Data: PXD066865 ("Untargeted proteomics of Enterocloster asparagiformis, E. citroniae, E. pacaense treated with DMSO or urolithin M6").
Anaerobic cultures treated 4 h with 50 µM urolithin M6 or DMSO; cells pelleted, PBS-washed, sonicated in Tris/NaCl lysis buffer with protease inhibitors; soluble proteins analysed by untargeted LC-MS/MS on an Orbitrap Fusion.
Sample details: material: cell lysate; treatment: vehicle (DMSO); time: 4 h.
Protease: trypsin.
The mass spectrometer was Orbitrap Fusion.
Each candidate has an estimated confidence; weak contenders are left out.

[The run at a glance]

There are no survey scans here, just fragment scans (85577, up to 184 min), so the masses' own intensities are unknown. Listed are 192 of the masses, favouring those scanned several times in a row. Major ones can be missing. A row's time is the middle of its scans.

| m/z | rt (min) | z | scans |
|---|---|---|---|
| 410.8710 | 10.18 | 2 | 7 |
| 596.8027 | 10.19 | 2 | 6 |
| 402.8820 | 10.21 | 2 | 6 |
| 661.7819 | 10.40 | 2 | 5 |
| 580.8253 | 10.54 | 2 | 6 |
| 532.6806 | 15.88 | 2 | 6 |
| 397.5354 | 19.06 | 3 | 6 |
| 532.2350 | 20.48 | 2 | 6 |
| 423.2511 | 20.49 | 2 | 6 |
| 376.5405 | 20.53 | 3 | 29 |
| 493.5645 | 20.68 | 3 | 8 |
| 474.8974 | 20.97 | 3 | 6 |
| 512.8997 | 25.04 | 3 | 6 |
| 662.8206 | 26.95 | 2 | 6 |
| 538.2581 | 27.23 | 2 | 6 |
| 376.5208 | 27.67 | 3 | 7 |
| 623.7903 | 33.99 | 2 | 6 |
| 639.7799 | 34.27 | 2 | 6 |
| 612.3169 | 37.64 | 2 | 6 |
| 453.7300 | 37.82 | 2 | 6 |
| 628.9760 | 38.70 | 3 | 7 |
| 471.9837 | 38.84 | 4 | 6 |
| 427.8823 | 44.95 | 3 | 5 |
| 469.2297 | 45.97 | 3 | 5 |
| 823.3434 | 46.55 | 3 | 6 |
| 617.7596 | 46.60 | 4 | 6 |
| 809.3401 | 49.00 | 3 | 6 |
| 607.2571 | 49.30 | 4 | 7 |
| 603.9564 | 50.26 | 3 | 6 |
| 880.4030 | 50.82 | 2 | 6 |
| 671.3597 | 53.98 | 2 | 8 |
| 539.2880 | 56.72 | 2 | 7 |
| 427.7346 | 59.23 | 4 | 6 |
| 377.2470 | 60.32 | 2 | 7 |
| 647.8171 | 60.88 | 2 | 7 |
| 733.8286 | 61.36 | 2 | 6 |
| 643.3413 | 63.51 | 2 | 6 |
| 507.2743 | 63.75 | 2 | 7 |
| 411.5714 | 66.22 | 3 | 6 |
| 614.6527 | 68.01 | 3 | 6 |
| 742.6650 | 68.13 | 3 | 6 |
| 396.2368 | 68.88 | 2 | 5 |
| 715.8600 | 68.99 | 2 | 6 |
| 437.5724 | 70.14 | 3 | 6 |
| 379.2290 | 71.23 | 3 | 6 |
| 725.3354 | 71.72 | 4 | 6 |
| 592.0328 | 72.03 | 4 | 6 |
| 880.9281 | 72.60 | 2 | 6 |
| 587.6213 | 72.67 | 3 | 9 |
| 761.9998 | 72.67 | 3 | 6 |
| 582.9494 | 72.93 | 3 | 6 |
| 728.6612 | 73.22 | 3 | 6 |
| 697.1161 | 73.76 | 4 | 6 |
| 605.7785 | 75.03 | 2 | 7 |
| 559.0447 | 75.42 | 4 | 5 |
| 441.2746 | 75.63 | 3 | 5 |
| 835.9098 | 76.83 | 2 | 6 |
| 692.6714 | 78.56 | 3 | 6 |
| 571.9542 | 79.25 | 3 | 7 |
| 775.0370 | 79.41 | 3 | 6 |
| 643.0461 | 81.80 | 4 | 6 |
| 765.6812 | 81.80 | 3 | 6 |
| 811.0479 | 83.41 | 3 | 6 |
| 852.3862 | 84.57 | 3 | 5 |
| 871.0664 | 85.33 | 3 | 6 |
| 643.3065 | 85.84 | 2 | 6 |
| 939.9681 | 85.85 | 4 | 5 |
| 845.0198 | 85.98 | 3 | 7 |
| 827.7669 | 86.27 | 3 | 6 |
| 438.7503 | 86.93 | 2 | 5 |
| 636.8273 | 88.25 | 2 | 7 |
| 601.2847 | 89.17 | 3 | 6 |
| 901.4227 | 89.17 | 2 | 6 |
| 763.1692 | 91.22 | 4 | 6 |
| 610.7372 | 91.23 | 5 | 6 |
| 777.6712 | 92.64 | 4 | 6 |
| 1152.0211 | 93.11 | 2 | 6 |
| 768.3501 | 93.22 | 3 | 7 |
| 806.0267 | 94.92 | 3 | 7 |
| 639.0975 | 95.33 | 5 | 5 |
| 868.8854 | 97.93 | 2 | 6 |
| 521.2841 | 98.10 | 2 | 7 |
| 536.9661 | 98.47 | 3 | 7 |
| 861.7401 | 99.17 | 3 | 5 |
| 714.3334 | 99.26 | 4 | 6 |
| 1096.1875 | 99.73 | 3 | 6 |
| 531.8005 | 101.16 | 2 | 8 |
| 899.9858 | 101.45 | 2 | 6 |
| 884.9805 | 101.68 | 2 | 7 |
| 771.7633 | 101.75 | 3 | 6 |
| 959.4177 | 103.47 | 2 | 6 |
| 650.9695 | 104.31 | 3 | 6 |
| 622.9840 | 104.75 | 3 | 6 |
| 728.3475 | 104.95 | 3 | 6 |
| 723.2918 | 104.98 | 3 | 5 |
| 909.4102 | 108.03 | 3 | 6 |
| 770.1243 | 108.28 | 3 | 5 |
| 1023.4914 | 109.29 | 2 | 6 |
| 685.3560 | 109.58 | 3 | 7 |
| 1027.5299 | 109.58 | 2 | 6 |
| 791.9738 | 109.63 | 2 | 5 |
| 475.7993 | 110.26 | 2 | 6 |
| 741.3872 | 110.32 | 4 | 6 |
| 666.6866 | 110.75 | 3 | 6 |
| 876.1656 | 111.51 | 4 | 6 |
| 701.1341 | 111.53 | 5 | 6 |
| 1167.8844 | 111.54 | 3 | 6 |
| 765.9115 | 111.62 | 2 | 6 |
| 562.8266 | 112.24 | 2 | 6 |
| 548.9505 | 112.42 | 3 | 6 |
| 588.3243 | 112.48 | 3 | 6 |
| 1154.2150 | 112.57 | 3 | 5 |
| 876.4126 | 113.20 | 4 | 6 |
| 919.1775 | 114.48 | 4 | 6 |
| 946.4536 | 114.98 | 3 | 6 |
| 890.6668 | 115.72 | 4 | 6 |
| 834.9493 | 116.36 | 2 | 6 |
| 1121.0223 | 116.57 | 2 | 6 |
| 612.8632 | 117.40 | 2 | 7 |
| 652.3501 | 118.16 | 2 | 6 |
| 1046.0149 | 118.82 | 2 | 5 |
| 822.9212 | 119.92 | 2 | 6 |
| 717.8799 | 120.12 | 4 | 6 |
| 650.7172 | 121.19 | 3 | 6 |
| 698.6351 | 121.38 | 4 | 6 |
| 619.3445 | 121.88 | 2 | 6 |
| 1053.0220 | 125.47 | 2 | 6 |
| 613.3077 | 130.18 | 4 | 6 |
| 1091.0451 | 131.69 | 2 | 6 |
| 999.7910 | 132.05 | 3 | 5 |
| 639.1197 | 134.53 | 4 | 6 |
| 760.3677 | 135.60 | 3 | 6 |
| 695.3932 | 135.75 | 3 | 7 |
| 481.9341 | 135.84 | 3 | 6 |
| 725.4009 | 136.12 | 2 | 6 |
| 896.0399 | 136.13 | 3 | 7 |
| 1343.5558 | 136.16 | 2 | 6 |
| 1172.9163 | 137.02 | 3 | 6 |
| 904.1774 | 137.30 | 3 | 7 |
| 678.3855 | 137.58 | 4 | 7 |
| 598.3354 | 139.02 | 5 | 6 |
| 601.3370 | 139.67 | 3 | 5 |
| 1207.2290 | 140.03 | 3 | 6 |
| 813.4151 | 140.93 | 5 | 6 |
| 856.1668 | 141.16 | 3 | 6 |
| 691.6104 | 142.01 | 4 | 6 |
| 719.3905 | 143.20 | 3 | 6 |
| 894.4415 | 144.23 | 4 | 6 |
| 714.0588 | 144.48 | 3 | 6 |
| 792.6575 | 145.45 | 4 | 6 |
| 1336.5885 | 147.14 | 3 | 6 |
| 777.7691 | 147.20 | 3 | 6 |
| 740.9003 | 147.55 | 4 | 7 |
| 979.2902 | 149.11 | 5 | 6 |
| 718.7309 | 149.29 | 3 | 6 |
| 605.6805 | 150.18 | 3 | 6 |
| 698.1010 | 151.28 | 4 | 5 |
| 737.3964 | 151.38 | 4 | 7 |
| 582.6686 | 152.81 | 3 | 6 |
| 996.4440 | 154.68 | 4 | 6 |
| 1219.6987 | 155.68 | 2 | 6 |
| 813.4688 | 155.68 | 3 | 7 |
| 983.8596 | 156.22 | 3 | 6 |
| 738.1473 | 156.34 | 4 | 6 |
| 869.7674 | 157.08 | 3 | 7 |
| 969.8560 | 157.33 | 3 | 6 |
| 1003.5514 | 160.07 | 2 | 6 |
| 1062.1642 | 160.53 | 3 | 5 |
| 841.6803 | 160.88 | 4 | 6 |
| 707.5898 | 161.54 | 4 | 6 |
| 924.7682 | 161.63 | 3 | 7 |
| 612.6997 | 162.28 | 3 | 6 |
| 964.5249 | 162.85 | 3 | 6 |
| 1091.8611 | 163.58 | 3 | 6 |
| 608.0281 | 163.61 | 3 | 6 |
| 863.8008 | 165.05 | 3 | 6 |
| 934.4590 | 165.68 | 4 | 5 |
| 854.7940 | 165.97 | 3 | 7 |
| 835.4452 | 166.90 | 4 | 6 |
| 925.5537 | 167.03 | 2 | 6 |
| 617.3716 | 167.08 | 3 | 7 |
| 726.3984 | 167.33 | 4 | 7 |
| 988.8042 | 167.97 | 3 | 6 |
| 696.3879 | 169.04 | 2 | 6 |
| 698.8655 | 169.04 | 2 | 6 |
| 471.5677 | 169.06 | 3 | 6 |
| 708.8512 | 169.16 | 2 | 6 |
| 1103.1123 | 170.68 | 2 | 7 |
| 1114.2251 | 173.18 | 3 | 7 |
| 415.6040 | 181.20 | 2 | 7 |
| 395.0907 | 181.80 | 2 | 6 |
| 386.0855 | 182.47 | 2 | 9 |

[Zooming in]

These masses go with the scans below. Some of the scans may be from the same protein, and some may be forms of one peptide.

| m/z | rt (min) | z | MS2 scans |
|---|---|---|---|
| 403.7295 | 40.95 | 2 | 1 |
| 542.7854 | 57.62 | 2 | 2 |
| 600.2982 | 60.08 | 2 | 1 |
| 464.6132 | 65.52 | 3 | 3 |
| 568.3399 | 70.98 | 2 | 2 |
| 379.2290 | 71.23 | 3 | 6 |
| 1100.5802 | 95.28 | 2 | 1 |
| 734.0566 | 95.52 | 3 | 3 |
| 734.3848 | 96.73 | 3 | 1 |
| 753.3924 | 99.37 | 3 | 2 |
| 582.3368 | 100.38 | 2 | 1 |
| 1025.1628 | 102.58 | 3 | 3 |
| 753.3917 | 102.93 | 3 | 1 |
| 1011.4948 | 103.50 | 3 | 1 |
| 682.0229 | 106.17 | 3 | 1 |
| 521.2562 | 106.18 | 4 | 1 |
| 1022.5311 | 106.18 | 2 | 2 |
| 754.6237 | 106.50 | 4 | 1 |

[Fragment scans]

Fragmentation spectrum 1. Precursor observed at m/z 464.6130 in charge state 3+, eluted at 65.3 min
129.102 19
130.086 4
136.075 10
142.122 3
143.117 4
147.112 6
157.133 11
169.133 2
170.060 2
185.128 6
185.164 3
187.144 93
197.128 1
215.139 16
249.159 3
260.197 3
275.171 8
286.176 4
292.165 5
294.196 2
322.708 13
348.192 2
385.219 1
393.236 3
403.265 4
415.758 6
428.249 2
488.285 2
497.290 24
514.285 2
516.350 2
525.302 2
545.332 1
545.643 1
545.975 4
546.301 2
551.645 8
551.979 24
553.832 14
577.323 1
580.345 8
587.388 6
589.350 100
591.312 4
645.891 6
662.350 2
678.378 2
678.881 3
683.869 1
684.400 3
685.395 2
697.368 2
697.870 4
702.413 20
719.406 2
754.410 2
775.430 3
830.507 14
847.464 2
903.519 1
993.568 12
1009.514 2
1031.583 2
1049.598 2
Possible peptides: {"TIALYKDALKGAK": 0.99}
From: Phosphoglycerate kinase (pgk, A0AA41K8E6, Enterocloster citroniae)
Marked peaks: 129.102 y1-H2O; 130.086 y1-NH3; 136.075 Y immonium; 147.112 y1; 157.133 int. IA-CO; 185.128 int. IA; 187.144 a2; 197.128 b2-H2O; 215.139 b2; 275.171 y3; 286.176 b3; 292.165 int. YK; 294.196 y6²⁺; 348.192 int. ALY; 393.236 y11³⁺; 403.265 y4; 415.758 y8²⁺; 428.249 int. KDAL; 488.285 y9-H2O²⁺; 497.290 y9²⁺; 516.350 y5; 553.832 y10²⁺; 580.345 y11-H2O²⁺; 587.388 y6; 589.350 y11²⁺; 645.891 y12²⁺; 684.400 y7-H2O; 702.413 y7; 830.507 y8; 993.568 y9

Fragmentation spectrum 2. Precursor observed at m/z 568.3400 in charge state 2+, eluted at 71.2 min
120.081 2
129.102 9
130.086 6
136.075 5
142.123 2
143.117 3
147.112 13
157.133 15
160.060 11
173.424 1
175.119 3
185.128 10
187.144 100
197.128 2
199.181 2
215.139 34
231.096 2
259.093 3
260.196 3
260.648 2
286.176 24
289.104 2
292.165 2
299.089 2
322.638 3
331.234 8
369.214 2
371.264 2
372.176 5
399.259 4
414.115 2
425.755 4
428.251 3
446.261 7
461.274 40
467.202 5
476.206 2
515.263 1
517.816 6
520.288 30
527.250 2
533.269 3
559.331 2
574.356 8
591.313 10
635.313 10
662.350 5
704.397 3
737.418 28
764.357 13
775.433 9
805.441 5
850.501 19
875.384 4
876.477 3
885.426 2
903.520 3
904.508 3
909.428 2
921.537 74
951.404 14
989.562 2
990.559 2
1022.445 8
Compared with scan 1, the neutral mass is about 256.15 Da lighter. Recurring here: that scan's b2, b3 and y1. Shifted by that mass: that scan's y5 to 260.196 (y2 here), y6 to 331.234 (y3 here), y7 to 446.261 (y4 here), y8 to 574.356 (y5 here), y9 to 737.418 (y6 here).
Possible peptides: {"TIALYKDALK": 0.99}
From: Phosphoglycerate kinase (pgk, A0AA41K8E6, Enterocloster citroniae)
Marked peaks: 129.102 y1-H2O; 130.086 y1-NH3; 136.075 Y immonium; 147.112 y1; 157.133 int. IA-CO; 185.128 int. IA; 187.144 a2; 197.128 b2-H2O; 215.139 b2; 260.196 y2; 286.176 b3; 292.165 int. YK; 331.234 y3; 369.214 y6²⁺; 371.264 a4; 399.259 b4; 425.755 y7²⁺; 428.251 y4-H2O; 446.261 y4; 461.274 y8²⁺; 517.816 y9²⁺; 559.331 precursor-H2O²⁺; 574.356 y5; 737.418 y6; 805.441 b7; 850.501 y7; 876.477 b8; 903.520 y8-H2O; 904.508 y8-NH3; 921.537 y8; 989.562 b9; 990.559 b9 isotope

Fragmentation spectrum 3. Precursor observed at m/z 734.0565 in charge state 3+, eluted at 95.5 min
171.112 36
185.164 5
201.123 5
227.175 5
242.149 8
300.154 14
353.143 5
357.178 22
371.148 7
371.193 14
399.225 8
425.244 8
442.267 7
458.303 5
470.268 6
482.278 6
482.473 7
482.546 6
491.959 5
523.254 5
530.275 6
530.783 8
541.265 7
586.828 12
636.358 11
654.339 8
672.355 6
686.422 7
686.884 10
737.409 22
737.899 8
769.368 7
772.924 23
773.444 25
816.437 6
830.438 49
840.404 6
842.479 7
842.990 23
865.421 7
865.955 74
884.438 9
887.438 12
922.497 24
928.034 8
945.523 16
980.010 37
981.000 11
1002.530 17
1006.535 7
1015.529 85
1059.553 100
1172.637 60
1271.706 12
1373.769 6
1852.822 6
Possible peptides: {"AVADLADATTVIGGGDSVNAVKR": 0.99}
From: Phosphoglycerate kinase (pgk, A0AA41K8E6, Enterocloster citroniae)
Marked peaks: 171.112 b2; 201.123 int. TV; 242.149 b3; 300.154 int. ADL; 357.178 b4; 371.193 int. ADLA; 399.225 int. VADL; 530.275 y11²⁺; 586.828 y12²⁺; 636.358 y13²⁺; 686.422 y6; 686.884 y14²⁺; 737.409 y15²⁺; 772.924 y16²⁺; 830.438 y17²⁺; 865.955 y18²⁺; 922.497 y19²⁺; 945.523 y9; 980.010 y20²⁺; 1002.530 y10; 1006.535 y21-H2O²⁺; 1015.529 y21²⁺; 1059.553 y11; 1172.637 y12; 1271.706 y13

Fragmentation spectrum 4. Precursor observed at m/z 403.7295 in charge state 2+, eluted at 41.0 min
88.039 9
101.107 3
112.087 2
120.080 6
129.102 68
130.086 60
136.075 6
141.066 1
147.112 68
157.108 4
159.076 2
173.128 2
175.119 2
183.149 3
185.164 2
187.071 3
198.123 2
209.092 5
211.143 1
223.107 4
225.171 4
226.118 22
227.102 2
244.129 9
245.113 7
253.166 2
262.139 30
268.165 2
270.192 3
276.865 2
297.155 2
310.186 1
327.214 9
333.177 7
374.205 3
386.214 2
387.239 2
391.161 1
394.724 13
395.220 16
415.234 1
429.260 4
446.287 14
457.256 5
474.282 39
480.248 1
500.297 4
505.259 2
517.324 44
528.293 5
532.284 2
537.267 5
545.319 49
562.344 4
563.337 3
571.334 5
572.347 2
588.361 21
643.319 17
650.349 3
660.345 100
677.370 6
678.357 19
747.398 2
Possible peptides: {"RLGFADK": 0.99}
From: Phosphoglycerate kinase (pgk, A0AA41K8E6, Enterocloster citroniae)
Marked peaks: 88.039 D immonium; 101.107 K immonium; 112.087 R-NH3 immonium; 120.080 F immonium; 129.102 y1-H2O; 130.086 y1-NH3; 147.112 y1; 159.076 int. AD-CO; 187.071 int. AD; 244.129 y2-H2O; 245.113 y2-NH3; 253.166 b2-NH3; 262.139 y2; 270.192 b2; 310.186 b3-NH3; 327.214 b3; 333.177 y3; 391.161 int. GFAD; 394.724 precursor-H2O²⁺; 395.220 precursor-NH3²⁺; 446.287 a4; 457.256 b4-NH3; 474.282 b4; 480.248 y4; 517.324 a5; 528.293 b5-NH3; 537.267 y5; 545.319 b5; 643.319 b6-NH3; 650.349 y6; 660.345 b6

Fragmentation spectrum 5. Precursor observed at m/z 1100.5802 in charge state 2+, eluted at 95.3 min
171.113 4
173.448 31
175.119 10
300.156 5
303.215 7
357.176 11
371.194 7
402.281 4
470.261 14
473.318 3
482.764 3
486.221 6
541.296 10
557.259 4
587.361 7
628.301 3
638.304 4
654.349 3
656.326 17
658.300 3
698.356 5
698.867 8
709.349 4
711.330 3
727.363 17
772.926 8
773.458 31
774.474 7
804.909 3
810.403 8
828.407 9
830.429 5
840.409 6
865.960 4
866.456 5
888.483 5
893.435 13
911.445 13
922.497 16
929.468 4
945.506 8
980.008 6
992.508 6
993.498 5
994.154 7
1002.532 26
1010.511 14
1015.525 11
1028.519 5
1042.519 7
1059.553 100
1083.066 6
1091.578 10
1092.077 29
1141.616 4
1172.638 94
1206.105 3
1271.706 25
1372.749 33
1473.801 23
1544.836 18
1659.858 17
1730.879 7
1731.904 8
Same neutral mass as scan 3, at another charge and at about the same time. Recurring here: scan 3's y12, y13, y16²⁺, y17²⁺, y18²⁺, y19²⁺, y20²⁺ and y21²⁺.
Possible peptides: {"AVADLADATTVIGGGDSVNAVKR": 0.99}
From: Phosphoglycerate kinase (pgk, A0AA41K8E6, Enterocloster citroniae)
Marked peaks: 171.113 b2; 175.119 y1; 300.156 int. ADL; 303.215 y2; 357.176 b4; 371.194 int. ADLA; 402.281 y3; 470.261 b5; 473.318 y4; 541.296 b6; 587.361 y5; 638.304 b7-H2O; 656.326 b7; 709.349 b8-H2O; 727.363 b8; 772.926 y16²⁺; 773.458 y7; 810.403 b9-H2O; 828.407 b9; 830.429 y17²⁺; 865.960 y18²⁺; 866.456 y18²⁺ isotope; 888.483 y8; 911.445 b10-H2O; 922.497 y19²⁺; 929.468 b10; 945.506 y9; 980.008 y20²⁺; 1002.532 y10; 1010.511 b11-H2O; 1015.525 y21²⁺; 1028.519 b11; 1042.519 y11-NH3; 1059.553 y11; 1091.578 precursor-H2O²⁺; 1092.077 precursor-NH3²⁺; 1141.616 b12; 1172.638 y12; 1271.706 y13; 1372.749 y14; 1473.801 y15; 1544.836 y16; 1659.858 y17; 1730.879 y18

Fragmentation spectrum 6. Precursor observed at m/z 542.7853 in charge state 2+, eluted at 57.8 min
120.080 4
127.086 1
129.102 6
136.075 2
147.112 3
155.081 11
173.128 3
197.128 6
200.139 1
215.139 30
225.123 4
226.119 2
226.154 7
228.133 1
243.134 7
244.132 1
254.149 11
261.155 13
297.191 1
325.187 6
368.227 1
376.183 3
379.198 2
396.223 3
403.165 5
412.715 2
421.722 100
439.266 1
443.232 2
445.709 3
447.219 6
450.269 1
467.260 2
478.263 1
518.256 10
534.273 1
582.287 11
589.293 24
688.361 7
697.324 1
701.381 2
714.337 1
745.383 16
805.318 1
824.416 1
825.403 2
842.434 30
Possible peptides: {"ELPGVAAADNK": 0.99}
From: Phosphoglycerate kinase (pgk, A0AA41K8E6, Enterocloster citroniae)
Marked peaks: 127.086 int. PG-CO; 129.102 y1-H2O; 147.112 y1; 155.081 int. PG; 215.139 a2; 225.123 b2-H2O; 228.133 int. GVA; 243.134 b2; 244.132 y2-NH3; 254.149 int. PGV; 261.155 y2; 325.187 int. PGVA; 376.183 y3; 379.198 b4-H2O; 396.223 int. PGVAA; 412.715 y9-H2O²⁺; 421.722 y9²⁺; 447.219 y4; 467.260 int. PGVAAA; 478.263 y10²⁺; 518.256 y5; 534.273 precursor-NH3²⁺; 589.293 y6; 688.361 y7; 745.383 y8; 824.416 b9; 825.403 y9-NH3; 842.434 y9

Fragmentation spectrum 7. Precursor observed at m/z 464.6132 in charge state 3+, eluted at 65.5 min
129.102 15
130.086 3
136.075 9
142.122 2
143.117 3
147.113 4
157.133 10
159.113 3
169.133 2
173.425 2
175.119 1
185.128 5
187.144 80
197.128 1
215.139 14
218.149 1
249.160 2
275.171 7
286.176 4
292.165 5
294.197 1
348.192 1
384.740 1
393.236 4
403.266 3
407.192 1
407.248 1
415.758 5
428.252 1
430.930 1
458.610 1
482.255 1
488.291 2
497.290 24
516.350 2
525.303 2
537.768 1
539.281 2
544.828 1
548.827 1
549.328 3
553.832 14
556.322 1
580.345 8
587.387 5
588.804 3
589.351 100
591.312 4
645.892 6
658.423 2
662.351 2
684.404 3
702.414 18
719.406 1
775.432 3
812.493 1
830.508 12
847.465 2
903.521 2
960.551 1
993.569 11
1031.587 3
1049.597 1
Same precursor as scan 1 and at about the same time. Recurring here: scan 1's y8, y8²⁺, y9, y9²⁺, y10²⁺, y11²⁺, y11³⁺ and y12²⁺.
Possible peptides: {"TIALYKDALKGAK": 0.99}
From: Phosphoglycerate kinase (pgk, A0AA41K8E6, Enterocloster citroniae)
Marked peaks: 129.102 y1-H2O; 130.086 y1-NH3; 136.075 Y immonium; 147.113 y1; 157.133 int. IA-CO; 185.128 int. IA; 187.144 a2; 197.128 b2-H2O; 215.139 b2; 218.149 y2; 275.171 y3; 286.176 b3; 292.165 int. YK; 294.197 y6²⁺; 348.192 int. ALY; 393.236 y11³⁺; 403.266 y4; 407.192 int. YKD; 407.248 y8-NH3²⁺; 415.758 y8²⁺; 428.252 int. KDAL; 430.930 y12³⁺; 458.610 precursor-H2O³⁺; 497.290 y9²⁺; 516.350 y5; 544.828 y10-H2O²⁺; 553.832 y10²⁺; 580.345 y11-H2O²⁺; 587.387 y6; 589.351 y11²⁺; 645.892 y12²⁺; 684.404 y7-H2O; 702.414 y7; 812.493 y8-H2O; 830.508 y8; 993.569 y9

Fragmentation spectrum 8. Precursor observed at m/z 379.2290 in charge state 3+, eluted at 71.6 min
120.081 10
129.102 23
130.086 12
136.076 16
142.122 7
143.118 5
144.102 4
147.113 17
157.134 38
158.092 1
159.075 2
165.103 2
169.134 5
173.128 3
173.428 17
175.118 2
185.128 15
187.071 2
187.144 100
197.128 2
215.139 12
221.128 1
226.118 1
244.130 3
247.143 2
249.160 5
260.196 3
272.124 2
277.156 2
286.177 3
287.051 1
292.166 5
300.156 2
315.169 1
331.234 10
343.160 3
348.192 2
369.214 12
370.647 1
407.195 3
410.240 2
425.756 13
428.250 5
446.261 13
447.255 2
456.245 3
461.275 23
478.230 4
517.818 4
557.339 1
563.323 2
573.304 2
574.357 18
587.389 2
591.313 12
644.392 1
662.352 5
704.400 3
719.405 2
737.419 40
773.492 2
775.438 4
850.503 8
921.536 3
The same neutral mass as scan 2, at another charge and at about the same time. The peaks in common include scan 2's y5, y6, y6²⁺, y7, y7²⁺, y8, y8²⁺ and y9²⁺.
Possible peptides: {"TIALYKDALK": 0.99}
From: Phosphoglycerate kinase (pgk, A0AA41K8E6, Enterocloster citroniae)
Marked peaks: 129.102 y1-H2O; 130.086 y1-NH3; 136.076 Y immonium; 147.113 y1; 157.134 int. IA-CO; 159.075 int. DA-CO; 185.128 int. IA; 187.071 int. DA; 187.144 a2; 197.128 b2-H2O; 215.139 b2; 244.130 int. KD; 249.160 int. LY-CO; 260.196 y2; 277.156 int. LY; 286.177 b3; 292.166 int. YK; 300.156 int. DAL; 315.169 int. KDA; 331.234 y3; 348.192 int. ALY; 369.214 y6²⁺; 407.195 int. YKD; 425.756 y7²⁺; 428.250 y4-H2O; 446.261 y4; 461.275 y8²⁺; 478.230 int. YKDA; 517.818 y9²⁺; 574.357 y5; 719.405 y6-H2O; 737.419 y6; 850.503 y7; 921.536 y8

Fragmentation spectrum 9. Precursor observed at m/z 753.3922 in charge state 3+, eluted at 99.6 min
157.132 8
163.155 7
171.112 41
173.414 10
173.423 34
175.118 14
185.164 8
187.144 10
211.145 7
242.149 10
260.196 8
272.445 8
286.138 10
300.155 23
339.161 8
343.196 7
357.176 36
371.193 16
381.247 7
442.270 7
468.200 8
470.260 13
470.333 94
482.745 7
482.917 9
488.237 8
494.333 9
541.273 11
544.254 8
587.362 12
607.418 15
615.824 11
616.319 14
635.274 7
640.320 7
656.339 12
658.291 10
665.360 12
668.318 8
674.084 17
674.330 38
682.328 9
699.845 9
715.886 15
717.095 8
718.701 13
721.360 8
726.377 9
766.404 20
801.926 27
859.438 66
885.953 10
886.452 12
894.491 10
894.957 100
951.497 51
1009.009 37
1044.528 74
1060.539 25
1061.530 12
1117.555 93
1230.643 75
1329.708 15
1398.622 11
Possible peptides: {"AVADLADATTVIGGGDSVNAVK(cm)R": 0.25, "other": 0.75}
From: Phosphoglycerate kinase (pgk, A0AA41K8E6, Enterocloster citroniae), if the peptide is right
Marked peaks: 171.112 b2; 175.118 y1; 242.149 b3; 286.138 int. VAD; 300.155 int. ADL; 339.161 b4-H2O; 357.176 b4; 371.193 int. ADLA; 470.260 b5; 615.824 y12²⁺; 665.360 y13²⁺; 715.886 y14²⁺; 766.404 y15²⁺; 801.926 y16²⁺; 859.438 y17²⁺; 885.953 y18-H2O²⁺; 886.452 y18-NH3²⁺; 894.957 y18²⁺; 951.497 y19²⁺; 1009.009 y20²⁺; 1044.528 y21²⁺; 1060.539 y10; 1117.555 y11; 1230.643 y12; 1329.708 y13

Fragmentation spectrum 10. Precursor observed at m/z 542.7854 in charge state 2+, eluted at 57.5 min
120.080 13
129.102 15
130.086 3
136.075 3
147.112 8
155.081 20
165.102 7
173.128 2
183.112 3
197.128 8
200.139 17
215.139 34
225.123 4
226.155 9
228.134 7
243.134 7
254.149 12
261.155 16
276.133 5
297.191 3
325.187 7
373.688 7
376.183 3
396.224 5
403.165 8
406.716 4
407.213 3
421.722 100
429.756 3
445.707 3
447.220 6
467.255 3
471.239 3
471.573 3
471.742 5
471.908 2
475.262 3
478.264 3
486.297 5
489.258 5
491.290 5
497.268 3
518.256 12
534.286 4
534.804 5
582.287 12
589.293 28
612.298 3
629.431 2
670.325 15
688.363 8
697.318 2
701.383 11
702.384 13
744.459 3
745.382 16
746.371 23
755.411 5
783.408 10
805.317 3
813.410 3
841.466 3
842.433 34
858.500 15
The same precursor as scan 6 and at about the same time. Recurring here: that scan's y4, y5, y6, y7, y8, y9, y9²⁺ and y10²⁺.
Possible peptides: {"ELPGVAAADNK": 0.99}
From: Phosphoglycerate kinase (pgk, A0AA41K8E6, Enterocloster citroniae)
Marked peaks: 129.102 y1-H2O; 130.086 y1-NH3; 147.112 y1; 155.081 int. PG; 215.139 a2; 225.123 b2-H2O; 228.134 int. GVA; 243.134 b2; 254.149 int. PGV; 261.155 y2; 325.187 int. PGVA; 376.183 y3; 396.224 int. PGVAA; 421.722 y9²⁺; 447.220 y4; 478.264 y10²⁺; 518.256 y5; 589.293 y6; 688.363 y7; 745.382 y8; 842.433 y9

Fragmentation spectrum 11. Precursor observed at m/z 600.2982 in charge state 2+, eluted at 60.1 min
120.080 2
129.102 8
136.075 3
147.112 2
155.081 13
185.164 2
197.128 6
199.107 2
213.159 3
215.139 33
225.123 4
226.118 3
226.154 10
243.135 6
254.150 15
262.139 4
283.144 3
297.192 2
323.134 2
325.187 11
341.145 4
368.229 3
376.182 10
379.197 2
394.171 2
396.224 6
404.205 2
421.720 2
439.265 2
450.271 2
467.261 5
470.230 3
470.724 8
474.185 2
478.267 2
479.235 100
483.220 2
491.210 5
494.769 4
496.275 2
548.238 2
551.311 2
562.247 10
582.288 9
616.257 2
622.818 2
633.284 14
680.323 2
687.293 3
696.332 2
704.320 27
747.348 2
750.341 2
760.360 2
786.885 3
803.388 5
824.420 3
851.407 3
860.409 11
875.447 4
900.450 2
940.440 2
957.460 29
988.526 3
Against scan 10, the neutral mass is about 115.03 Da heavier. Recurring here: scan 10's b2. Moved by the same mass: scan 10's y1 to 262.139 (y2 here), y2 to 376.182 (y3 here), y3 to 491.210 (y4 here), y4 to 562.247 (y5 here), y5 to 633.284 (y6 here).
Possible peptides: {"ELPGVAAADNKD": 0.99}
From: Phosphoglycerate kinase (pgk, A0AA41K8E6, Enterocloster citroniae)
Marked peaks: 155.081 int. PG; 215.139 a2; 225.123 b2-H2O; 243.135 b2; 254.150 int. PGV; 262.139 y2; 325.187 int. PGVA; 376.182 y3; 379.197 b4-H2O; 396.224 int. PGVAA; 467.261 int. PGVAAA; 470.230 y10-H2O²⁺; 470.724 y10-NH3²⁺; 474.185 y4-NH3; 478.267 b5-H2O; 479.235 y10²⁺; 491.210 y4; 496.275 b5; 562.247 y5; 616.257 y6-NH3; 633.284 y6; 687.293 y7-NH3; 704.320 y7; 803.388 y8; 824.420 b9; 860.409 y9; 940.440 y10-NH3; 957.460 y10

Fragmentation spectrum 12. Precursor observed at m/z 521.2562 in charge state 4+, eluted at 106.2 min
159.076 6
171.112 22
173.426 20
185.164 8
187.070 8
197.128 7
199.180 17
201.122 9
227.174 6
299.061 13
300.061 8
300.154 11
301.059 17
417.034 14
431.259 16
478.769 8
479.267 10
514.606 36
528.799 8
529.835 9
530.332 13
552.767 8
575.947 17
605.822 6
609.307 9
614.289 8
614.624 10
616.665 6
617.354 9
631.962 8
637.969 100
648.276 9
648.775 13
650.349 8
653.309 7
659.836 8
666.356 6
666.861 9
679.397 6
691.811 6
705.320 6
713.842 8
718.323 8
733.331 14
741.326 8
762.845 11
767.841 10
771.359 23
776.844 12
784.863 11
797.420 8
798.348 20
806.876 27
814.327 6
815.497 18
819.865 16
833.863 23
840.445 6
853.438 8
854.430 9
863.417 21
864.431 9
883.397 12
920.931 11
Possible peptides: {"AVADLADATTVIGGGDSVNAVK with a calcium ion in place of two protons (+37.947 Da) (unlocalised)": 0.40, "other": 0.60}
From: Phosphoglycerate kinase (pgk, A0AA41K8E6, Enterocloster citroniae), if the peptide is right
Marked peaks: 171.112 b2; 300.154 int. ADL; 431.259 y4; 530.332 y5; 617.354 y6; 713.842 y15²⁺; 762.845 y16-NH3²⁺; 771.359 y16²⁺; 806.876 y17²⁺; 863.417 y18²⁺; 920.931 y19²⁺

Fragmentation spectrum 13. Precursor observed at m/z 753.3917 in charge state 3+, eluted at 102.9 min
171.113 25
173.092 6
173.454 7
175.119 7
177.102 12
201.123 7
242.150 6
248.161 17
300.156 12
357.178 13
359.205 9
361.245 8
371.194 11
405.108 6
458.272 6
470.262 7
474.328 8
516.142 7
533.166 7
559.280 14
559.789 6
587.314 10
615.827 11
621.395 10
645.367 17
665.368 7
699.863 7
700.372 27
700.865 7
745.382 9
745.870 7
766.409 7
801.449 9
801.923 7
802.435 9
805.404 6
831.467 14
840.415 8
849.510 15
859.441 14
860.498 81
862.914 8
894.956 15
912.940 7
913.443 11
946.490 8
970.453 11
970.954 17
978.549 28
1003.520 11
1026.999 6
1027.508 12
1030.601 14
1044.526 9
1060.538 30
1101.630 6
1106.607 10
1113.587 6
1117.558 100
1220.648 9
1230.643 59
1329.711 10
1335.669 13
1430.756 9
Relative to scan 3, the neutral mass is about 58.01 Da heavier. The peaks in common include that scan's b2, b3 and b4. Moved by the same mass, divided by the ion's charge: that scan's y9 to 1003.520, y10 to 1060.538, y11 to 1117.558, y11²⁺ to 559.280, y12 to 1230.643.
Possible peptides: {"AVADLADATTVIGGGDSVNAVK(cm)R": 0.70, "other": 0.30}
From: Phosphoglycerate kinase (pgk, A0AA41K8E6, Enterocloster citroniae), if the peptide is right
Marked peaks: 171.113 b2; 173.092 int. AT; 175.119 y1; 201.123 int. TV; 242.150 b3; 300.156 int. ADL; 357.178 b4; 371.194 int. ADLA; 470.262 b5; 559.280 y11²⁺; 615.827 y12²⁺; 645.367 y5; 665.368 y13²⁺; 766.409 y15²⁺; 801.923 y16²⁺; 831.467 y7; 859.441 y17²⁺; 894.956 y18²⁺; 946.490 y8; 1003.520 y9; 1044.526 y21²⁺; 1060.538 y10; 1117.558 y11; 1230.643 y12; 1329.711 y13; 1430.756 y14

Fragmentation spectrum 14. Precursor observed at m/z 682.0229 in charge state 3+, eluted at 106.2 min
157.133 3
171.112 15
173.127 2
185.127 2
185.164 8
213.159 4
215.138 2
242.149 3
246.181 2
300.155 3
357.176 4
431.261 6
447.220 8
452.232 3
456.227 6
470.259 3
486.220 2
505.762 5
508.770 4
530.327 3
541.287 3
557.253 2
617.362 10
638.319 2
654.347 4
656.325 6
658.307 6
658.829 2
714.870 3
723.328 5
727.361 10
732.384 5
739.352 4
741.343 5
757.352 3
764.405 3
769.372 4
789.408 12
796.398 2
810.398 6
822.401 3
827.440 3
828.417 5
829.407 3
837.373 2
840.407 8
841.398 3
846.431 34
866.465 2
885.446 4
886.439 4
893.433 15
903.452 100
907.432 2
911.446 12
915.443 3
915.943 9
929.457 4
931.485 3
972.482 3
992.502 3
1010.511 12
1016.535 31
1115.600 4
Relative to scan 5, this peptide measures about 156.10 Da lighter. Shared peaks include scan 5's b2, b4, b5, b7, b8, b9 and b10. Moved by the same mass: scan 5's y3 to 246.181 (y2 here), y5 to 431.261 (y4 here), y7 to 617.362 (y6 here), y8 to 732.384 (y7 here), y9 to 789.408 (y8 here).
Possible peptides: {"AVADLADATTVIGGGDSVNAVK": 0.99}
From: Phosphoglycerate kinase (pgk, A0AA41K8E6, Enterocloster citroniae)
Marked peaks: 157.133 int. LA-CO; 171.112 b2; 185.127 int. LA; 185.164 int. VI-CO; 213.159 int. VI; 242.149 b3; 246.181 y2; 300.155 int. ADL; 357.176 b4; 431.261 y4; 452.232 y10²⁺; 470.259 b5; 508.770 y11²⁺; 530.327 y5; 617.362 y6; 638.319 b7-H2O; 656.325 b7; 727.361 b8; 732.384 y7; 789.408 y8; 810.398 b9-H2O; 828.417 b9; 829.407 y9-NH3; 846.431 y9; 885.446 y10-H2O; 903.452 y10; 911.446 b10-H2O; 929.457 b10; 1010.511 b11-H2O; 1016.535 y11; 1115.600 y12

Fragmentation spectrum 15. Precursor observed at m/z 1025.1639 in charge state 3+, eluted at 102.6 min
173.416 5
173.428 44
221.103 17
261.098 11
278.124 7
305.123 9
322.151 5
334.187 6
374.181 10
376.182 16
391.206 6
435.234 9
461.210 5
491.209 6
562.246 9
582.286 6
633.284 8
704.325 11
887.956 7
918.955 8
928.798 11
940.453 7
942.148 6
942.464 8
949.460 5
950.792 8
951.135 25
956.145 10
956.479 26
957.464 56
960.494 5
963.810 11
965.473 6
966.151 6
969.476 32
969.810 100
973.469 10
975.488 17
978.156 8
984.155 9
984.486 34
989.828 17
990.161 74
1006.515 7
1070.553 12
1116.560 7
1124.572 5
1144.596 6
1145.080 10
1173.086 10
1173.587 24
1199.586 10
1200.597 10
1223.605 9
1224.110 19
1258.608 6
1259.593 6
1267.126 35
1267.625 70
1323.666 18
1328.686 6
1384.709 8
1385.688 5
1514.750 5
Possible peptides: no reliable match

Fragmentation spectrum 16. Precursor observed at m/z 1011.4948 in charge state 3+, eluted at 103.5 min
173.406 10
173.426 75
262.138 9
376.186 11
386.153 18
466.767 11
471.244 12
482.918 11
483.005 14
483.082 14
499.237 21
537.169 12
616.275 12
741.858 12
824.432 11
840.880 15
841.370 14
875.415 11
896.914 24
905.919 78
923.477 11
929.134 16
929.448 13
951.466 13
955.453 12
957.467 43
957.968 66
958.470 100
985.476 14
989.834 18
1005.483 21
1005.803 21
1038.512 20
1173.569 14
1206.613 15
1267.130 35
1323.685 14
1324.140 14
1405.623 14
Possible peptides: {"M(ox)THISTGGGASLEFLEGKELPGVAAADNKD via the M+1 peak": 0.60, "other": 0.40}
From: Phosphoglycerate kinase (pgk, A0AA41K8E6, Enterocloster citroniae), if the peptide is right
Marked peaks: 262.138 y2; 376.186 y3; 386.153 b3; 471.244 a4; 499.237 b4; 957.467 y10; 958.470 y10 isotope; 989.834 precursor-CH4SO³⁺; 1005.483 precursor-NH3³⁺; 1267.130 y26²⁺; 1323.685 y27²⁺

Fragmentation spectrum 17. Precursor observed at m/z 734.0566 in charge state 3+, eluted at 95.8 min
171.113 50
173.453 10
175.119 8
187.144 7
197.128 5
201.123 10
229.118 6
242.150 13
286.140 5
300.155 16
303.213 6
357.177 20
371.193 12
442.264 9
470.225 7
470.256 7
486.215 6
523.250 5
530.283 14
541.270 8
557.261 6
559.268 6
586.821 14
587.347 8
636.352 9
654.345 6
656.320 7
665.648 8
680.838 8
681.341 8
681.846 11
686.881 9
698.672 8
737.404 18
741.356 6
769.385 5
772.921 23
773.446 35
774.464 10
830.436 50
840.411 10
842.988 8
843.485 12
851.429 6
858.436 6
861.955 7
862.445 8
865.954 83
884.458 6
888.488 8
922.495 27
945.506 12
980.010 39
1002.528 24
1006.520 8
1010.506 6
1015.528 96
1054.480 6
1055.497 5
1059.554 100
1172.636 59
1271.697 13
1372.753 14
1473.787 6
Same precursor as scan 3 and at about the same time. Shared peaks include that scan's y14²⁺, y15²⁺, y16²⁺, y17²⁺, y18²⁺, y19²⁺, y20²⁺ and y21²⁺.
Possible peptides: {"AVADLADATTVIGGGDSVNAVKR": 0.99}
From: Phosphoglycerate kinase (pgk, A0AA41K8E6, Enterocloster citroniae)
Marked peaks: 171.113 b2; 175.119 y1; 201.123 int. TV; 229.118 int. DL; 242.150 b3; 286.140 int. VAD; 300.155 int. ADL; 303.213 y2; 357.177 b4; 371.193 int. ADLA; 442.264 a5; 470.256 b5; 530.283 y11²⁺; 586.821 y12²⁺; 636.352 y13²⁺; 656.320 b7; 686.881 y14²⁺; 737.404 y15²⁺; 772.921 y16²⁺; 830.436 y17²⁺; 865.954 y18²⁺; 888.488 y8; 922.495 y19²⁺; 945.506 y9; 980.010 y20²⁺; 1002.528 y10; 1006.520 y21-H2O²⁺; 1010.506 b11-H2O; 1015.528 y21²⁺; 1059.554 y11; 1172.636 y12; 1271.697 y13; 1372.753 y14; 1473.787 y15

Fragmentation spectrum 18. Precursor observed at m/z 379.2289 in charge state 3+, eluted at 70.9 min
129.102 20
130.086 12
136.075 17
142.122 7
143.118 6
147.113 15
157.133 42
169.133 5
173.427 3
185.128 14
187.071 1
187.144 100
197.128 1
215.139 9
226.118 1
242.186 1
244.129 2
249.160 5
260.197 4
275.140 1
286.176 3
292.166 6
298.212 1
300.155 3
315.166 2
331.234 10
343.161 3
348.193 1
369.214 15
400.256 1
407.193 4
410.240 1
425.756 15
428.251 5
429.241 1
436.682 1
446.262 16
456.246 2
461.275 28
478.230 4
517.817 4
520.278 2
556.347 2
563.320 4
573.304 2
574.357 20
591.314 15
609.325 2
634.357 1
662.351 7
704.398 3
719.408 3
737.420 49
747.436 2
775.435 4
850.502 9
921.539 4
Same precursor as scan 8. The peaks in common include scan 8's y5, y6, y6²⁺, y7, y7²⁺, y8, y8²⁺ and y9²⁺.
Possible peptides: {"TIALYKDALK": 0.99}
From: Phosphoglycerate kinase (pgk, A0AA41K8E6, Enterocloster citroniae)
Marked peaks: 129.102 y1-H2O; 130.086 y1-NH3; 136.075 Y immonium; 147.113 y1; 157.133 int. IA-CO; 185.128 int. IA; 187.071 int. DA; 187.144 a2; 197.128 b2-H2O; 215.139 b2; 242.186 y2-H2O; 244.129 int. KD; 260.197 y2; 286.176 b3; 292.166 int. YK; 298.212 int. IAL; 300.155 int. DAL; 315.166 int. KDA; 331.234 y3; 348.193 int. ALY; 369.214 y6²⁺; 407.193 int. YKD; 425.756 y7²⁺; 428.251 y4-H2O; 446.262 y4; 461.275 y8²⁺; 478.230 int. YKDA; 517.817 y9²⁺; 520.278 int. LYKD; 556.347 y5-H2O; 574.357 y5; 719.408 y6-H2O; 737.420 y6; 850.502 y7; 921.539 y8

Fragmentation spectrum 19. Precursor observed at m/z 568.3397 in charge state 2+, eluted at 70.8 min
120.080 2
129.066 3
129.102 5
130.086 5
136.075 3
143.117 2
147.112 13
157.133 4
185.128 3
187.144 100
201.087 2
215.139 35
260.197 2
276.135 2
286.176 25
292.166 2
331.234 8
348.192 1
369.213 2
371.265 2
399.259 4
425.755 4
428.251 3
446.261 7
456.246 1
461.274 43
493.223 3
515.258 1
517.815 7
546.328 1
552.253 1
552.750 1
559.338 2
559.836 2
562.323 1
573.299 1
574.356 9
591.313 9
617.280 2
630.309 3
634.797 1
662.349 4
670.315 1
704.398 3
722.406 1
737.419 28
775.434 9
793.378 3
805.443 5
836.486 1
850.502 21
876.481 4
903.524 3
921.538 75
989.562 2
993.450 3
The same neutral mass as scan 18, in a different charge state and at about the same time. Shared peaks include scan 18's y5, y6, y6²⁺, y7, y7²⁺, y8, y8²⁺ and y9²⁺.
Possible peptides: {"TIALYKDALK": 0.99}
From: Phosphoglycerate kinase (pgk, A0AA41K8E6, Enterocloster citroniae)
Marked peaks: 129.102 y1-H2O; 130.086 y1-NH3; 136.075 Y immonium; 147.112 y1; 157.133 int. IA-CO; 185.128 int. IA; 187.144 a2; 215.139 b2; 260.197 y2; 286.176 b3; 292.166 int. YK; 331.234 y3; 348.192 int. ALY; 369.213 y6²⁺; 371.265 a4; 399.259 b4; 425.755 y7²⁺; 428.251 y4-H2O; 446.261 y4; 461.274 y8²⁺; 517.815 y9²⁺; 559.338 precursor-H2O²⁺; 559.836 precursor-H2O²⁺ isotope; 562.323 b5; 574.356 y5; 737.419 y6; 805.443 b7; 850.502 y7; 876.481 b8; 903.524 y8-H2O; 921.538 y8; 989.562 b9

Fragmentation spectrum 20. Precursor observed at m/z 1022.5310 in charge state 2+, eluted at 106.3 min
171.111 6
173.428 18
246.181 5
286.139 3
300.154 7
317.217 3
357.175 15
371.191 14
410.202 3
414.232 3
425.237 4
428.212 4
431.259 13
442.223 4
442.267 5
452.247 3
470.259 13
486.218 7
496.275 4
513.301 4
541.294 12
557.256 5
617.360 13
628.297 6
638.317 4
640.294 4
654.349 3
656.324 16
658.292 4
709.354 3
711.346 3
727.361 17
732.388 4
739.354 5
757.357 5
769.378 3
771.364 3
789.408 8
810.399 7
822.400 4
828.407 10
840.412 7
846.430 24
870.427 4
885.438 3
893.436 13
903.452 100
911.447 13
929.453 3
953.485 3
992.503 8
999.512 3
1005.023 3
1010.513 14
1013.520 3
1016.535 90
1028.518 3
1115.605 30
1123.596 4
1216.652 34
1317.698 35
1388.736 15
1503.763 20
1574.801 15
Same neutral mass as scan 14, in a different charge state and at about the same time. Shared peaks include that scan's y4, y6, y7, y8, y9, y10, y11 and y12.
Possible peptides: {"AVADLADATTVIGGGDSVNAVK": 0.99}
From: Phosphoglycerate kinase (pgk, A0AA41K8E6, Enterocloster citroniae)
Marked peaks: 171.111 b2; 246.181 y2; 286.139 int. VAD; 300.154 int. ADL; 317.217 y3; 357.175 b4; 371.191 int. ADLA; 414.232 y4-NH3; 431.259 y4; 442.267 a5; 452.247 b5-H2O; 470.259 b5; 513.301 y5-NH3; 541.294 b6; 617.360 y6; 638.317 b7-H2O; 656.324 b7; 709.354 b8-H2O; 727.361 b8; 732.388 y7; 789.408 y8; 810.399 b9-H2O; 828.407 b9; 846.430 y9; 885.438 y10-H2O; 903.452 y10; 911.447 b10-H2O; 929.453 b10; 999.512 y11-NH3; 1010.513 b11-H2O; 1013.520 precursor-H2O²⁺; 1016.535 y11; 1028.518 b11; 1115.605 y12; 1123.596 b12-H2O; 1216.652 y13; 1317.698 y14; 1388.736 y15; 1503.763 y16; 1574.801 y17

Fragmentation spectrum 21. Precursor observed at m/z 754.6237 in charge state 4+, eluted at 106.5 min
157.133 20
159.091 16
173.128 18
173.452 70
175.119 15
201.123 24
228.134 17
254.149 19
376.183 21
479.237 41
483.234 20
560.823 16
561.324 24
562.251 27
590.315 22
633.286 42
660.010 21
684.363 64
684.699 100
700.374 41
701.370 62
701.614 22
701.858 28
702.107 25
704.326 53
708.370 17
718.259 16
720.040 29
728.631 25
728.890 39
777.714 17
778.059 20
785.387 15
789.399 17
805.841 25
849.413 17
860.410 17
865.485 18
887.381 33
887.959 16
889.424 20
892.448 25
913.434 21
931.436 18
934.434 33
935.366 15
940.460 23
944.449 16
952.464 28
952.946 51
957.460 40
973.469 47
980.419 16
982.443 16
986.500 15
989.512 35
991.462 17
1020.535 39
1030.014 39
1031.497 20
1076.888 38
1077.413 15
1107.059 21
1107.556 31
Against scan 11, this peptide measures about 1815.88 Da heavier. The peaks in common include that scan's y3, y5, y6, y7, y9, y10 and y10²⁺.
Possible peptides: {"MTHISTGGGASLEFLEGKELPGVAAADNKD": 0.90}
From: Phosphoglycerate kinase (pgk, A0AA41K8E6, Enterocloster citroniae)
Marked peaks: 228.134 int. GVA; 254.149 int. PGV; 376.183 y3; 479.237 y10²⁺; 483.234 b4; 562.251 y5; 633.286 y6; 704.326 y7; 785.387 y8-H2O; 860.410 y9; 913.434 b10; 957.460 y10; 973.469 b19²⁺; 982.443 b11-H2O; 1030.014 b20²⁺; 1107.059 b22²⁺; 1107.556 y22-NH3²⁺

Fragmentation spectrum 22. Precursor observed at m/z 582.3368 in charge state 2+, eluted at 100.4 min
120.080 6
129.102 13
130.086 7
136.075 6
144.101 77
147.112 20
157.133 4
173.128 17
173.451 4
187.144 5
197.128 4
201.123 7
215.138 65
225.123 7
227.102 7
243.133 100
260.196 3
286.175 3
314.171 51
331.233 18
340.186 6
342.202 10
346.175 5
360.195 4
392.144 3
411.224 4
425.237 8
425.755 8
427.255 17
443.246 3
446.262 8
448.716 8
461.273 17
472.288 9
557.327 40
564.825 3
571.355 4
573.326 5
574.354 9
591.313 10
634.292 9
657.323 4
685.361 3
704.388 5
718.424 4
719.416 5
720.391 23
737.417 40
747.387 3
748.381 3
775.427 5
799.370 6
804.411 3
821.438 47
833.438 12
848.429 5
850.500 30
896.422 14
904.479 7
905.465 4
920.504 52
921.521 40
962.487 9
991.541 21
Compared with scan 2, this peptide measures about 27.99 Da heavier. The peaks in common include scan 2's y2, y3, y4, y5, y6, y7, y7²⁺ and y8²⁺. Shifted by that mass: that scan's b2 to 243.133, b3 to 314.171, b4 to 427.255, b7 to 833.438, b8 to 904.479.
Possible peptides: {"(fo)-TIALYKDALK": 0.80, "T(fo)IALYKDALK": 0.05}
The doubt is over which residue is modified.
From: Phosphoglycerate kinase (pgk, A0AA41K8E6, Enterocloster citroniae)
Marked peaks, taking the likeliest candidate: 129.102 y1-H2O; 130.086 y1-NH3; 136.075 Y immonium; 147.112 y1; 215.138 a2; 225.123 b2-H2O; 243.133 b2; 260.196 y2; 286.175 a3; 314.171 b3; 331.233 y3; 425.755 y7²⁺; 427.255 b4; 446.262 y4; 461.273 y8²⁺; 557.327 y5-NH3; 573.326 precursor-H2O²⁺; 574.354 y5; 720.391 y6-NH3; 737.417 y6; 833.438 b7; 850.500 y7; 904.479 b8

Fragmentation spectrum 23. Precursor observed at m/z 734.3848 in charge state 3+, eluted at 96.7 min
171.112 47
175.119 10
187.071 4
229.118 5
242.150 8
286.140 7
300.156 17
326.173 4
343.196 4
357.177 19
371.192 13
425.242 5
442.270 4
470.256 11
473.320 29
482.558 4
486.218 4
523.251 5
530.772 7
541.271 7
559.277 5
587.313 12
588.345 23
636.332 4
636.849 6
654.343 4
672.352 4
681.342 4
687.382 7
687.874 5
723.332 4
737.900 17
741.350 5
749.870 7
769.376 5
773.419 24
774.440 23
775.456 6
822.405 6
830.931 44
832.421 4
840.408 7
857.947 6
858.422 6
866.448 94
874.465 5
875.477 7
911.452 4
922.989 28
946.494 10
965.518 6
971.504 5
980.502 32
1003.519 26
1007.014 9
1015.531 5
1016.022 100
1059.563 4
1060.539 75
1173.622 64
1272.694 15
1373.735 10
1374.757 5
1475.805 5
Compared with scan 17, the neutral mass is about 0.98 Da heavier. The peaks in common include scan 17's b2, b3, b4, b5 and y1. Shifted by that mass, divided by the ion's charge: scan 17's y9 to 946.494, y10 to 1003.519, y11 to 1060.539, y11²⁺ to 530.772, y12 to 1173.622.
Possible peptides: {"AVADLADATTVIGGGDSVN(deam)AVKR": 0.99}
From: Phosphoglycerate kinase (pgk, A0AA41K8E6, Enterocloster citroniae)
Marked peaks: 171.112 b2; 175.119 y1; 187.071 int. AD; 229.118 int. DL; 242.150 b3; 286.140 int. VAD; 300.156 int. ADL; 357.177 b4; 371.192 int. ADLA; 470.256 b5; 473.320 y4; 530.772 y11²⁺; 587.313 y12²⁺; 588.345 y5; 636.849 y13²⁺; 687.382 y14²⁺; 737.900 y15²⁺; 773.419 y16²⁺; 774.440 y7; 822.405 y17-NH3²⁺; 830.931 y17²⁺; 866.448 y18²⁺; 911.452 b10-H2O; 922.989 y19²⁺; 946.494 y9; 971.504 y20-H2O²⁺; 980.502 y20²⁺; 1003.519 y10; 1007.014 y21-H2O²⁺; 1016.022 y21²⁺; 1060.539 y11; 1173.622 y12; 1272.694 y13; 1373.735 y14

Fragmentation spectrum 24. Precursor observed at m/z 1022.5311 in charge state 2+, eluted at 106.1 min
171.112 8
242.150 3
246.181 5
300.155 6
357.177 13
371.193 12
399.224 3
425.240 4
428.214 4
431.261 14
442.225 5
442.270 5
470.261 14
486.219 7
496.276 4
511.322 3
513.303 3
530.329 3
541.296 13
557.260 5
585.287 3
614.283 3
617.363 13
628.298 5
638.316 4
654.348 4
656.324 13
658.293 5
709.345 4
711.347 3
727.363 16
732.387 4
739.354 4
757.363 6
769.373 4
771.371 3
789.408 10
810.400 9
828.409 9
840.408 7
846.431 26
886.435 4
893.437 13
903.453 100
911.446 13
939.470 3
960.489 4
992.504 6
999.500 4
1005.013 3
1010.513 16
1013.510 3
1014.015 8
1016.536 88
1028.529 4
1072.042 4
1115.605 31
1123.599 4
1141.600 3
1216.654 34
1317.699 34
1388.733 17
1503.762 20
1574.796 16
The same precursor as scan 20 and at about the same time. Shared peaks include scan 20's y10, y11, y12, y13, y14, y15, y16 and y17.
Possible peptides: {"AVADLADATTVIGGGDSVNAVK": 0.99}
From: Phosphoglycerate kinase (pgk, A0AA41K8E6, Enterocloster citroniae)
Marked peaks: 171.112 b2; 242.150 b3; 246.181 y2; 300.155 int. ADL; 357.177 b4; 371.193 int. ADLA; 399.224 int. VADL; 431.261 y4; 470.261 b5; 513.303 y5-NH3; 530.329 y5; 541.296 b6; 617.363 y6; 638.316 b7-H2O; 656.324 b7; 709.345 b8-H2O; 727.363 b8; 732.387 y7; 789.408 y8; 810.400 b9-H2O; 828.409 b9; 846.431 y9; 903.453 y10; 911.446 b10-H2O; 999.500 y11-NH3; 1010.513 b11-H2O; 1014.015 precursor-NH3²⁺; 1016.536 y11; 1028.529 b11; 1115.605 y12; 1123.599 b12-H2O; 1141.600 b12; 1216.654 y13; 1317.699 y14; 1388.733 y15; 1503.762 y16; 1574.796 y17

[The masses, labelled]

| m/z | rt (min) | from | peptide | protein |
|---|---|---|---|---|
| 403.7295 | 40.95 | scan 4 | RLGFADK | pgk |
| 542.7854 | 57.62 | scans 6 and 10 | ELPGVAAADNK | pgk |
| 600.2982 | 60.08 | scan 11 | ELPGVAAADNKD | pgk |
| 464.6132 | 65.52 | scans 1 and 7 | TIALYKDALKGAK | pgk |
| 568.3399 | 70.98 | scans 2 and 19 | TIALYKDALK | pgk |
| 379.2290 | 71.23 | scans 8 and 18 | TIALYKDALK | pgk |
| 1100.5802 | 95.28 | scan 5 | AVADLADATTVIGGGDSVNAVKR | pgk |
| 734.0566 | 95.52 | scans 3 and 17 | AVADLADATTVIGGGDSVNAVKR | pgk |
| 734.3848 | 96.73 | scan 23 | AVADLADATTVIGGGDSVN(deam)AVKR | pgk |
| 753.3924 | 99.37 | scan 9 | AVADLADATTVIGGGDSVNAVK(cm)R (only a guess) | pgk, if the peptide is right |
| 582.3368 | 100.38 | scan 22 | (fo)-TIALYKDALK (site uncertain) | pgk |
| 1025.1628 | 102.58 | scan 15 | no label | - |
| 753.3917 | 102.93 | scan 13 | AVADLADATTVIGGGDSVNAVK(cm)R (uncertain) | pgk, if the peptide is right |
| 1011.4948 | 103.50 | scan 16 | M(ox)THISTGGGASLEFLEGKELPGVAAADNKD via the M+1 peak (uncertain) | pgk, if the peptide is right |
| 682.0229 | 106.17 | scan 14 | AVADLADATTVIGGGDSVNAVK | pgk |
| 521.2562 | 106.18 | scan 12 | AVADLADATTVIGGGDSVNAVK plus a calcium ion in place of two protons (+37.947 Da), site not determined (only a guess) | pgk, if the peptide is right |
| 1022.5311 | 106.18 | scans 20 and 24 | AVADLADATTVIGGGDSVNAVK | pgk |
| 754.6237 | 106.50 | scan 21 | MTHISTGGGASLEFLEGKELPGVAAADNKD | pgk |

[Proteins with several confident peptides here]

- Scans 1, 2, 3, 4, 5, 6, 7, 8, 10, 11, 14, 17, 18, 19, 20, 21, 22, 23 and 24: 8 peptides of Phosphoglycerate kinase (pgk, A0AA41K8E6, Enterocloster citroniae). These scans cover residues 309-321 and 347-405 of its 405 residues. Scans 9, 12, 13 and 16 may belong here too.